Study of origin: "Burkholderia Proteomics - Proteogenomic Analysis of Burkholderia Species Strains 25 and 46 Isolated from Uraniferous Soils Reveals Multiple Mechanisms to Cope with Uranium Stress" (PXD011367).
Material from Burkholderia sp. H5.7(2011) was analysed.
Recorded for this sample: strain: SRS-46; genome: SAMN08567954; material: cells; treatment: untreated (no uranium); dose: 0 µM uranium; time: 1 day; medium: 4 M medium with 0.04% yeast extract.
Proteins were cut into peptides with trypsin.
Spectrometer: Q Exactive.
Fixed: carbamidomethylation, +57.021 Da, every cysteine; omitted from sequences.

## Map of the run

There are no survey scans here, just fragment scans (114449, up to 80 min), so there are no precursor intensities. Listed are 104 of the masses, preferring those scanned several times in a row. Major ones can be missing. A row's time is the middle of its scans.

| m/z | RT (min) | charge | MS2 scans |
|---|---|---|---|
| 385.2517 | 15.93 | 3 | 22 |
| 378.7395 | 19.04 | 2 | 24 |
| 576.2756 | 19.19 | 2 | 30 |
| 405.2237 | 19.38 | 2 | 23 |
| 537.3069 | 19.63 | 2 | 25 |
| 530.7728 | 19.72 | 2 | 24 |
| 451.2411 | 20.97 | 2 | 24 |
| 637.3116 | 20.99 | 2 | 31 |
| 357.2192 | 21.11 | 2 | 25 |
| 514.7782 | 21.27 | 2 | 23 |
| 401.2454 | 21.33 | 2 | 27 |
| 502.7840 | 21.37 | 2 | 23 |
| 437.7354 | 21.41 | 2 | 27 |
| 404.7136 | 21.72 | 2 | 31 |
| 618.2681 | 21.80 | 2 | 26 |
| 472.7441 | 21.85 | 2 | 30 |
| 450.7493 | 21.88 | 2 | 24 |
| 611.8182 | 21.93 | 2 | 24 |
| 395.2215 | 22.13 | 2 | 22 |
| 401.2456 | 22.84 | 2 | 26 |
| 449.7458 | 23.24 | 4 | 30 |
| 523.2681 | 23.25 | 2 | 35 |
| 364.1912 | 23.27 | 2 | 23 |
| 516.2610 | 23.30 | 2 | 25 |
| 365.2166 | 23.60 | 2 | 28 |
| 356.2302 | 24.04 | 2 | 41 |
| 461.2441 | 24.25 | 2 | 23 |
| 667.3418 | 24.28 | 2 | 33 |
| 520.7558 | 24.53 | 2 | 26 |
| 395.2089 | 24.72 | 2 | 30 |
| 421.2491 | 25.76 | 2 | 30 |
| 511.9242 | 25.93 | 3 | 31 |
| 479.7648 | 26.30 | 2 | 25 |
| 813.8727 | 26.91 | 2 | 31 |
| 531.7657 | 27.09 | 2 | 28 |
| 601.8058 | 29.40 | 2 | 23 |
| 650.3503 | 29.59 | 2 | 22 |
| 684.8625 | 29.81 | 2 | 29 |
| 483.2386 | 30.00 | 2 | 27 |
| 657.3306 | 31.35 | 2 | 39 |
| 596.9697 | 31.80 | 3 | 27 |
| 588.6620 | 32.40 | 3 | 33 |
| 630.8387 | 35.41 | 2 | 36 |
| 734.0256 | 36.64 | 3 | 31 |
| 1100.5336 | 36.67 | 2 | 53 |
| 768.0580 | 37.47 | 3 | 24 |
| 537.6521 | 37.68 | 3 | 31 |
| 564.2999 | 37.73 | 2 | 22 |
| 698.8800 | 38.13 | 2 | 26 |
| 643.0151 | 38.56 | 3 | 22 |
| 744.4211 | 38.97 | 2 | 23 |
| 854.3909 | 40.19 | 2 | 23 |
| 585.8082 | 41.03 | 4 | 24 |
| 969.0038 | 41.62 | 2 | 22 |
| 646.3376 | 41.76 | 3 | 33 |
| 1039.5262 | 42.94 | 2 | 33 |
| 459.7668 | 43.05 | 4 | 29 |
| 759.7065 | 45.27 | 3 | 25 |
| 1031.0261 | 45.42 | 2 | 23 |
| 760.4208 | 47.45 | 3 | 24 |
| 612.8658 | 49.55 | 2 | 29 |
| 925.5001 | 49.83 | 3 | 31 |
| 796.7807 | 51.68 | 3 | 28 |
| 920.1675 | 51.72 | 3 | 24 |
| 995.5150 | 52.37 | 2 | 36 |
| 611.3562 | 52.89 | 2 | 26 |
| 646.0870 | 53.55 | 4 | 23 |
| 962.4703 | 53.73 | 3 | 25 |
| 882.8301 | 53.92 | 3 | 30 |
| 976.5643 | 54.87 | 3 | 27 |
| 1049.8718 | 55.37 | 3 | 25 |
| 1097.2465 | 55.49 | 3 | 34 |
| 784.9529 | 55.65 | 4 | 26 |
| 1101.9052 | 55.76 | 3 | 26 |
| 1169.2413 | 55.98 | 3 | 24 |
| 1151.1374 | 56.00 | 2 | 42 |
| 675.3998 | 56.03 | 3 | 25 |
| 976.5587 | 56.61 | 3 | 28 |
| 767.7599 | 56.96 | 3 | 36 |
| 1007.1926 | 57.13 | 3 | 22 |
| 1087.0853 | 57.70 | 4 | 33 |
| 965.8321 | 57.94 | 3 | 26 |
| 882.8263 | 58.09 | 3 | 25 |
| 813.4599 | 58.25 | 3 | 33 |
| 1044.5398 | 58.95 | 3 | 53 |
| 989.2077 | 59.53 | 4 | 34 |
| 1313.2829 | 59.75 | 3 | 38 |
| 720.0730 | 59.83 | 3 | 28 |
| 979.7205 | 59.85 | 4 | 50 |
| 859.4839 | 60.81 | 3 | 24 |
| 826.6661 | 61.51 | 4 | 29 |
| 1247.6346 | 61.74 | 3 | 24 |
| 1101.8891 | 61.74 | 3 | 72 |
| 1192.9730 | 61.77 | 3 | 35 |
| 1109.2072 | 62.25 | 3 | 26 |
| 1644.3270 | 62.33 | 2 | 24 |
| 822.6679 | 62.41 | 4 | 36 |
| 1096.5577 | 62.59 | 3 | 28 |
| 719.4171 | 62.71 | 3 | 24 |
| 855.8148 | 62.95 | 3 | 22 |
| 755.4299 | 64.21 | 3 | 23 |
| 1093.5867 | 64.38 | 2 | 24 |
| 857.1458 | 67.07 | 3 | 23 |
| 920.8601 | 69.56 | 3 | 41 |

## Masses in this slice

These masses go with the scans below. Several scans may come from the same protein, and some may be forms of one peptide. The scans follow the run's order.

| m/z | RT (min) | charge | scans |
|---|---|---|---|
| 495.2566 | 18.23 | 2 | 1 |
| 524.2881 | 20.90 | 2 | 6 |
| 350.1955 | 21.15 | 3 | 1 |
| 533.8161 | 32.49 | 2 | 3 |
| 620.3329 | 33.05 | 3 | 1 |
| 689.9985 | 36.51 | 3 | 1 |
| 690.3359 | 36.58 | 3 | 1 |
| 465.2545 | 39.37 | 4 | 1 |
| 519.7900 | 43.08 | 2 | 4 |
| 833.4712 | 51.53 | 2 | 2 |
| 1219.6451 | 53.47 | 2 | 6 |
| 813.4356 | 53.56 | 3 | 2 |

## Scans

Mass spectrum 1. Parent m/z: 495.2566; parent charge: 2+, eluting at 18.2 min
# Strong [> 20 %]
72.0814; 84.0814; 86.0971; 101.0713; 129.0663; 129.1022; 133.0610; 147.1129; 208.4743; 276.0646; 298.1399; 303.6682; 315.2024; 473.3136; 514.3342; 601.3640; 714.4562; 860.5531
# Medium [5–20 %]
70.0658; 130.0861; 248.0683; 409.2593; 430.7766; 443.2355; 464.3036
Peak identities:
immonium P: 70.07
immonium K-NH3: 84.08
immonium L/I: 86.10
y1-H2O+: 129.10
y1-NH3+: 130.09
y1+: 147.11
a2+: 248.07
b2+: 276.06
y3+: 315.20
y5+: 514.33
y6+: 601.36
y7+: 714.46
Plausible peptides:
1. DCLSAKPAK | 0.99
Protein: Phosphate starvation-inducible protein PsiF (VL15_16395, A0A0J5WP23, Burkholderia cepacia)

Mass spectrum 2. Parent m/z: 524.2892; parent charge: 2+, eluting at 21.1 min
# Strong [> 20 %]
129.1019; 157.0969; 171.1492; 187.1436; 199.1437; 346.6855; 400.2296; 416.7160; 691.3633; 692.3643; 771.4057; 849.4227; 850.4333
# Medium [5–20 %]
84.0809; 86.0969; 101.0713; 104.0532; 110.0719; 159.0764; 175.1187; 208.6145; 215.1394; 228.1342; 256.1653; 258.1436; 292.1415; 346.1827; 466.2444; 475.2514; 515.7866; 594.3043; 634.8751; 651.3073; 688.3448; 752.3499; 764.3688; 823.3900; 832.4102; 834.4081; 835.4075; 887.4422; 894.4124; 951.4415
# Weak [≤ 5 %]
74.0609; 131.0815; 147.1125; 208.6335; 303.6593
Peak identities:
immonium T: 74.06
immonium H: 110.07
a2+: 171.15
y1+: 175.12
b2+: 199.14
b3+: 256.17
int VGT: 258.14
int PGH: 292.14
y7++: 346.18
y4+: 400.23
y10-NH3++: 466.24
y6+: 594.30
y7+: 691.36
y9-NH3+: 832.41
y9+: 849.42
Plausible peptides:
1. VVGTPGHPGAR | 0.99
Protein: N-acetylmuramoyl-L-alanine amidase (C5615_17910, A0A2S8IQL9, Burkholderia cepacia)

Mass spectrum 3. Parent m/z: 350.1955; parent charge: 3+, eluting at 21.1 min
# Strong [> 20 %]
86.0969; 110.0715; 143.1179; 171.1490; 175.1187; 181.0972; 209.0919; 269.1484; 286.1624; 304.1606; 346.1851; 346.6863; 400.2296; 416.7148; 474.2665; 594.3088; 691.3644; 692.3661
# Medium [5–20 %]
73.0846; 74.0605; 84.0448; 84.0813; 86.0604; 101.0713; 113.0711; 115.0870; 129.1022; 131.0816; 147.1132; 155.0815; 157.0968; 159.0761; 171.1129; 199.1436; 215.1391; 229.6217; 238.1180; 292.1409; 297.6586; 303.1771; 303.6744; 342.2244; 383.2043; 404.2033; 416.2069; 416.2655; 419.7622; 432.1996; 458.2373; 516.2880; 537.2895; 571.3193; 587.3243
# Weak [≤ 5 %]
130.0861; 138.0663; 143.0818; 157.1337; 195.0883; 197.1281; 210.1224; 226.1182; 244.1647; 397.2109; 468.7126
Peak identities:
immonium T: 74.06
immonium H: 110.07
a2+: 171.15
y1+: 175.12
b2+: 199.14
int PGA: 226.12
y5++: 269.15
int PGH: 292.14
y6++: 297.66
y3+: 303.18
y7++: 346.19
y7++ isotope: 346.69
y4-NH3+: 383.20
y4+: 400.23
y5+: 537.29
y6+: 594.31
y7+: 691.36
y7+ isotope: 692.37
Plausible peptides:
1. VVGTPGHPGAR picked at isotope +1 | 0.99
Protein: N-acetylmuramoyl-L-alanine amidase (C5615_17910, A0A2S8IQL9, Burkholderia cepacia)

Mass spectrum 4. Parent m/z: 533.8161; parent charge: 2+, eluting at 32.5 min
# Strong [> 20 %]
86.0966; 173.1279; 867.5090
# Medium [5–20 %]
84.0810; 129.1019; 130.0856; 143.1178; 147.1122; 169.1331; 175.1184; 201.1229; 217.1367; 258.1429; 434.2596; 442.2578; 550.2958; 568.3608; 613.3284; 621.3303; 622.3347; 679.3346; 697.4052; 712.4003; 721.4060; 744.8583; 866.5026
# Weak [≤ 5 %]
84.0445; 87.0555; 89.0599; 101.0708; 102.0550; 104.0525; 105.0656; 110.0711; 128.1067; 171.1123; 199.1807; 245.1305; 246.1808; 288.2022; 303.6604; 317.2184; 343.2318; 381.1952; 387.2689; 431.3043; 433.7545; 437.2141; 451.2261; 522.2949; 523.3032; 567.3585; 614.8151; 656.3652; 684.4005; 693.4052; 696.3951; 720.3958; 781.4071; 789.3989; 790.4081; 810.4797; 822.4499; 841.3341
Peak identities:
immonium E-H2O: 84.04
immonium K-NH3: 84.08
immonium L/I: 86.10
immonium E: 102.06
immonium H: 110.07
y1-H2O+: 129.10
y1-NH3+: 130.09
int IG-CO: 143.12
y1+: 147.11
int IG: 171.11
a2+: 173.13
b2+: 201.12
y2+: 246.18
b3+: 258.14
y3+: 317.22
y8++: 433.75
int GIEH: 437.21
int EHIA: 451.23
y5+: 567.36
y6+: 696.40
y8+: 866.50
Plausible peptides:
1. SIGIEHIAVK | 0.99
Protein: N-acetylmuramoyl-L-alanine amidase (C5615_17910, A0A2S8IQL9, Burkholderia cepacia)

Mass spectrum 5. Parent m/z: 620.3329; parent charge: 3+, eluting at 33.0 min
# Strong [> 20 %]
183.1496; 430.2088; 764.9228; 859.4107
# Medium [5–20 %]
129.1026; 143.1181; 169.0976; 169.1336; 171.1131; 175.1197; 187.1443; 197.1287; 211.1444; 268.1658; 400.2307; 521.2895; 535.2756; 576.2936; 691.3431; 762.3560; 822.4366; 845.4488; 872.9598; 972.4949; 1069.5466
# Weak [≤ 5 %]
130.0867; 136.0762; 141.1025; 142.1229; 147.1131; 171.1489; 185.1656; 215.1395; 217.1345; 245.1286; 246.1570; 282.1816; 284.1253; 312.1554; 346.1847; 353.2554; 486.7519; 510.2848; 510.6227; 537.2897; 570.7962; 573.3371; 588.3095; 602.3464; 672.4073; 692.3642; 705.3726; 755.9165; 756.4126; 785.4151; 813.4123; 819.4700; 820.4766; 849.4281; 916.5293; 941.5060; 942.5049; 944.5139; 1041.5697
Peak identities:
y1+: 175.12
a2+: 187.14
b2-H2O+: 197.13
b2+: 215.14
y2+: 246.16
b3-H2O+: 312.16
y7++: 346.18
y4+: 400.23
y15+++: 510.28
y15+++ isotope: 510.62
y5+: 537.29
y12++: 602.35
y15-H2O++: 755.92
y15-NH3++: 756.41
y15++: 764.92
y16++: 822.44
y9+: 849.43
y17++: 872.96
Plausible peptides:
1. ITDPLDRVVGTPGHPGAR picked at isotope +1 | 0.90
Protein: N-acetylmuramoyl-L-alanine amidase (C5615_17910, A0A2S8IQL9, Burkholderia cepacia)

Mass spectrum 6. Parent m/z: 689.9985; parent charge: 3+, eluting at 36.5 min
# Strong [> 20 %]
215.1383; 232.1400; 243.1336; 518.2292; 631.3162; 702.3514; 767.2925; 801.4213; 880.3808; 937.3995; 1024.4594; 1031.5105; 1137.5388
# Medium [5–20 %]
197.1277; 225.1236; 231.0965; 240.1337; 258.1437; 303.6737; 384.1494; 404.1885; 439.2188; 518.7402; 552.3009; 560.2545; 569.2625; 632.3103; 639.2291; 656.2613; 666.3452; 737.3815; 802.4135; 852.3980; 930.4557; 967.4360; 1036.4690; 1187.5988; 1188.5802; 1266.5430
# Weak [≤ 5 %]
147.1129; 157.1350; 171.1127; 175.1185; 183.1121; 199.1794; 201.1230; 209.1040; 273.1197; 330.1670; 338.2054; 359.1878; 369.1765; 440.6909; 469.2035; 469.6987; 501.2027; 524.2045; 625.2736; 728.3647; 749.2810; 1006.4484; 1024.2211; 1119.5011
Peak identities:
int IG: 171.11
y1+: 175.12
int VT-H2O: 183.11
int VT: 201.12
b2+: 209.10
int TE: 231.10
y2+: 232.14
int GVT-H2O: 240.13
int GVT: 258.14
int VTE: 330.17
b7++: 384.15
y4+: 404.19
b8++: 440.69
b9++: 469.20
y5-NH3+: 501.20
y5+: 518.23
b10++: 518.74
b5+: 524.20
b11-H2O++: 560.25
b11++: 569.26
b12-NH3++: 625.27
y6+: 631.32
b6+: 639.23
y7+: 702.35
b7-H2O+: 749.28
b7+: 767.29
y8+: 801.42
b17-NH3++: 852.40
b8+: 880.38
y9+: 930.46
b9+: 937.40
y10+: 1031.51
b10+: 1036.47
b11-H2O+: 1119.50
y12+: 1187.60
b12+: 1266.54
Plausible peptides:
1. HAGEEDQIGVTEVALNGDGR picked at isotope +1 | 0.99
Protein: N-acetylmuramoyl-L-alanine amidase (C5615_17910, A0A2S8IQL9, Burkholderia cepacia)

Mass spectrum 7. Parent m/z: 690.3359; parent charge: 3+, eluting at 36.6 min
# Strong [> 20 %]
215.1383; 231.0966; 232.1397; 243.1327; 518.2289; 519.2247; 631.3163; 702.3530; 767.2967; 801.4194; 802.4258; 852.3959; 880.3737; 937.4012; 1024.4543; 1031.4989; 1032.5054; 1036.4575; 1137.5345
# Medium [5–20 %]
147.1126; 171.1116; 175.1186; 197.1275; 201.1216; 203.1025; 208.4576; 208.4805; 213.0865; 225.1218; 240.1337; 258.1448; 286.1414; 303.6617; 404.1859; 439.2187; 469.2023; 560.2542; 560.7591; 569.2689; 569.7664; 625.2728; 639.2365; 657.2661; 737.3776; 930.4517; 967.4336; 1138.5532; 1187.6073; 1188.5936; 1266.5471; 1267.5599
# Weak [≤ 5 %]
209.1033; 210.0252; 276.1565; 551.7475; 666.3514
Peak identities:
int IG: 171.11
y1+: 175.12
int VT: 201.12
int TE-CO: 203.10
b2+: 209.10
int TE-H2O: 213.09
int TE: 231.10
y2+: 232.14
int GVT-H2O: 240.13
int GVT: 258.14
y4+: 404.19
b9++: 469.20
y5+: 518.23
b11-H2O++: 560.25
b11-NH3++: 560.76
b11++: 569.27
b11++ isotope: 569.77
b12-NH3++: 625.27
y6+: 631.32
b6+: 639.24
y7+: 702.35
b7+: 767.30
y8+: 801.42
y8+ isotope: 802.43
b17-NH3++: 852.40
b8+: 880.37
y9+: 930.45
b9+: 937.40
y10+: 1031.50
y10+ isotope: 1032.51
b10+: 1036.46
b11+: 1137.53
y12+: 1187.61
b12+: 1266.55
b12+ isotope: 1267.56
Plausible peptides:
1. HAGEEDQIGVTEVALNGDGR picked at isotope +2 | 0.99
Protein: N-acetylmuramoyl-L-alanine amidase (C5615_17910, A0A2S8IQL9, Burkholderia cepacia)

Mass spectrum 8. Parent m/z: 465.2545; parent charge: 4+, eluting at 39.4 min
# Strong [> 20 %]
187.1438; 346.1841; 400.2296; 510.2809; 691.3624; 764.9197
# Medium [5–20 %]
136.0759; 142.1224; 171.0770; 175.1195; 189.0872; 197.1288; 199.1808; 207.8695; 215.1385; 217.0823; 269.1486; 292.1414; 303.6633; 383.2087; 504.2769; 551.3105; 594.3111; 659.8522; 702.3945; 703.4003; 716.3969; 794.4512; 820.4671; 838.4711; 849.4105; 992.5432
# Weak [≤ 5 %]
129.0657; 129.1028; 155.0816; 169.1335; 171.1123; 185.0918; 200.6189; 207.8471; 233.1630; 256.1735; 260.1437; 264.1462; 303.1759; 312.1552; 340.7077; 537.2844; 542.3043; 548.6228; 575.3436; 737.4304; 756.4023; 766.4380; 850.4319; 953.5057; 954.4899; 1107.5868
Against scan 2, this peptide measures about 810.43 Da heavier. Shared peaks include that scan's y1+, y4+, y6+, y7+ and y7++.
Peak identities:
int GA: 129.07
int PG: 155.08
y1+: 175.12
a2+: 187.14
int TD-CO: 189.09
b2-H2O+: 197.13
y4++: 200.62
b2+: 215.14
int TD: 217.08
y5++: 269.15
int PGH: 292.14
y3+: 303.18
b3-H2O+: 312.16
y7++: 346.18
y4-NH3+: 383.21
y4+: 400.23
y15+++: 510.28
y5+: 537.28
y16+++: 548.62
y6+: 594.31
y13++: 659.85
y7+: 691.36
y14++: 716.40
y15-NH3++: 756.40
y15++: 764.92
b9-NH3+: 992.54
Plausible peptides:
1. ITDPLDRVVGTPGHPGAR | 0.99
Protein: N-acetylmuramoyl-L-alanine amidase (C5615_17910, A0A2S8IQL9, Burkholderia cepacia)

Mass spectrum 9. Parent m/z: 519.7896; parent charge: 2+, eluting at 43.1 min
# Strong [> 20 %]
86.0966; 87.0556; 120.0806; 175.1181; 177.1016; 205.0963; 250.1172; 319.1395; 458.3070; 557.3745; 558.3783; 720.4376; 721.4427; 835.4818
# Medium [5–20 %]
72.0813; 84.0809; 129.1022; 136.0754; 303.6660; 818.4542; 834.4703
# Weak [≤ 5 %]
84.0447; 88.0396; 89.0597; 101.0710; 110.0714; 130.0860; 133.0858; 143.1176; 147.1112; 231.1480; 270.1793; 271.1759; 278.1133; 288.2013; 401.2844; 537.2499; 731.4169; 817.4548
Peak identities:
immonium V: 72.08
immonium L/I: 86.10
immonium N: 87.06
immonium F: 120.08
immonium Y: 136.08
a2+: 177.10
b2+: 205.10
int NY-CO: 250.12
int VGL: 270.18
y2-NH3+: 271.18
int NY: 278.11
y2+: 288.20
b3+: 319.14
y3+: 401.28
y4+: 458.31
y5+: 557.37
y6+: 720.44
y7-NH3+: 817.45
Plausible peptides:
1. GFNYVGLVR(+14.02) | 0.35
Protein: N-acetylmuramoyl-L-alanine amidase (C5615_17910, A0A2S8IQL9, Burkholderia cepacia), if the peptide is right

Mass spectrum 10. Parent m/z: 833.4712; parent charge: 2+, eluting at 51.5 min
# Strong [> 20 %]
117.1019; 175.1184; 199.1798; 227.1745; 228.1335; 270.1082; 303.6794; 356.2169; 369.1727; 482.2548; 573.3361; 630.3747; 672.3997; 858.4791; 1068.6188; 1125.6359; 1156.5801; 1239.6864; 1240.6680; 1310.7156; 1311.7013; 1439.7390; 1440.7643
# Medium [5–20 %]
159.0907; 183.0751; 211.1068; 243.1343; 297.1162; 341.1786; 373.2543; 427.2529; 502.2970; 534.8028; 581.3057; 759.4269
Peak identities:
immonium W: 159.09
y1+: 175.12
a2+: 199.18
b2+: 227.17
int LE: 243.13
b3+: 356.22
y3+: 373.25
b4+: 427.25
y4+: 502.30
y5+: 573.34
y6+: 672.40
y7+: 858.48
y9+: 1068.62
y10+: 1125.64
y11+: 1239.69
y12+: 1310.72
Plausible peptides:
1. LLEANGPIWVAEVVR | 0.99
Protein: N-acetylmuramoyl-L-alanine amidase (C5615_17910, A0A2S8IQL9, Burkholderia cepacia)

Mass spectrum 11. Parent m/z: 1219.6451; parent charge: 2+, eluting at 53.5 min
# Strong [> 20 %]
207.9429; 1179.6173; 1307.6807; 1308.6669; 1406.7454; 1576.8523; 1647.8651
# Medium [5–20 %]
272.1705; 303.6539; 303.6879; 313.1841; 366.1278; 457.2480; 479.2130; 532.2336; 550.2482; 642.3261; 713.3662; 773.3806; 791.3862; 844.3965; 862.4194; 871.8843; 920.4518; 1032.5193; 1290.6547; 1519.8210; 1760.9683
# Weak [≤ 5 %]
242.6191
Peak identities:
y2+: 272.17
int LAQ: 313.18
b3+: 366.13
y4+: 457.25
b4+: 479.21
b5-H2O+: 532.23
b5+: 550.25
y7+: 642.33
y8+: 713.37
b7-H2O+: 773.38
b7+: 791.39
b8+: 862.42
b10+: 1032.52
y13+: 1179.62
y14-NH3+: 1290.65
y14+: 1307.68
y15+: 1406.75
y16+: 1519.82
y17+: 1576.85
y18+: 1647.87
y19+: 1760.97
Plausible peptides:
1. SYDLAQLAGLVQPANALAGGAGQPR | 0.99
Protein: N-acetylmuramoyl-L-alanine amidase (C5615_17910, A0A2S8IQL9, Burkholderia cepacia)

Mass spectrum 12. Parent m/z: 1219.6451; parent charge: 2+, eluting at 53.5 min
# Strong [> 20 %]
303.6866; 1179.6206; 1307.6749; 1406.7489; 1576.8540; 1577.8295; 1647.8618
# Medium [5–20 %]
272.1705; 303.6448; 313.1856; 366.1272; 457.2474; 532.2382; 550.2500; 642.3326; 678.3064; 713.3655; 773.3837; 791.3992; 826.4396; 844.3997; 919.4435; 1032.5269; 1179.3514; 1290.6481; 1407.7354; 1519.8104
Same precursor as scan 11 and at about the same time. Recurring here: that scan's y7+, y8+, y13+, y14+, y15+, y16+, y17+ and y18+.
Peak identities:
y2+: 272.17
int LAQ: 313.19
b3+: 366.13
y4+: 457.25
b5-H2O+: 532.24
b5+: 550.25
y7+: 642.33
b6+: 678.31
y8+: 713.37
b7-H2O+: 773.38
b7+: 791.40
y9+: 826.44
b9+: 919.44
b10+: 1032.53
y13+: 1179.62
y14-NH3+: 1290.65
y14+: 1307.67
y15+: 1406.75
y16+: 1519.81
y17+: 1576.85
y18+: 1647.86
Plausible peptides:
1. SYDLAQLAGLVQPANALAGGAGQPR | 0.99
Protein: N-acetylmuramoyl-L-alanine amidase (C5615_17910, A0A2S8IQL9, Burkholderia cepacia)

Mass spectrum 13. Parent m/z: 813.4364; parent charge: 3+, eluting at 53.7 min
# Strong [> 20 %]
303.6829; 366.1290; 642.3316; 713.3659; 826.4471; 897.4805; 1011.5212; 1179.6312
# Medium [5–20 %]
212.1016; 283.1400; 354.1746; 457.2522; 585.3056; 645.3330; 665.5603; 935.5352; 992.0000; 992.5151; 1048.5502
Same neutral mass as scan 11, at another charge and at about the same time. The peaks in common include scan 11's b3+, y4+, y7+, y8+ and y13+.
Peak identities:
int PAN: 283.14
int PANA: 354.17
b3+: 366.13
y4+: 457.25
y6+: 585.31
y7+: 642.33
y8+: 713.37
y9+: 826.45
y10+: 897.48
y11+: 1011.52
y13+: 1179.63
Plausible peptides:
1. SYDLAQLAGLVQPANALAGGAGQPR | 0.90
Protein: N-acetylmuramoyl-L-alanine amidase (C5615_17910, A0A2S8IQL9, Burkholderia cepacia)

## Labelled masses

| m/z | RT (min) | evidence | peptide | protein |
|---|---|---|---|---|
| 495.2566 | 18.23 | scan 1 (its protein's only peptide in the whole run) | DCLSAKPAK | Phosphate starvation-inducible protein PsiF (A0A0J5WP23) (rests on one peptide) |
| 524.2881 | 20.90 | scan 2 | VVGTPGHPGAR | N-acetylmuramoyl-L-alanine amidase (A0A2S8IQL9) |
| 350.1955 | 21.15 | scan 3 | VVGTPGHPGAR picked at isotope +1 | N-acetylmuramoyl-L-alanine amidase (A0A2S8IQL9) |
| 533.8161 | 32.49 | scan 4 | SIGIEHIAVK | N-acetylmuramoyl-L-alanine amidase (A0A2S8IQL9) |
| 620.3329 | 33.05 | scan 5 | ITDPLDRVVGTPGHPGAR picked at isotope +1 | N-acetylmuramoyl-L-alanine amidase (A0A2S8IQL9) |
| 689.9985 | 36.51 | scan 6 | HAGEEDQIGVTEVALNGDGR picked at isotope +1 | N-acetylmuramoyl-L-alanine amidase (A0A2S8IQL9) |
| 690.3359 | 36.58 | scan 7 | HAGEEDQIGVTEVALNGDGR picked at isotope +2 | N-acetylmuramoyl-L-alanine amidase (A0A2S8IQL9) |
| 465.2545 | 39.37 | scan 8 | ITDPLDRVVGTPGHPGAR | N-acetylmuramoyl-L-alanine amidase (A0A2S8IQL9) |
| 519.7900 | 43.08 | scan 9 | GFNYVGLVR(+14.02) (only a guess) | N-acetylmuramoyl-L-alanine amidase (A0A2S8IQL9), if the peptide is right |
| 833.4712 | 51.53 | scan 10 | LLEANGPIWVAEVVR | N-acetylmuramoyl-L-alanine amidase (A0A2S8IQL9) |
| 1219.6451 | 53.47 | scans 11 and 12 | SYDLAQLAGLVQPANALAGGAGQPR | N-acetylmuramoyl-L-alanine amidase (A0A2S8IQL9) |
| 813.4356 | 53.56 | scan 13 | SYDLAQLAGLVQPANALAGGAGQPR | N-acetylmuramoyl-L-alanine amidase (A0A2S8IQL9) |

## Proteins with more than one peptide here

- Scans 2, 3, 4, 5, 6, 7, 8, 10, 11, 12 and 13: 6 peptides of N-acetylmuramoyl-L-alanine amidase (C5615_17910, A0A2S8IQL9, Burkholderia cepacia). These scans cover residues 273-282, 702-716, 741-758, 843-867 and 949-968 of its 996 residues. Scan 9 may belong here too.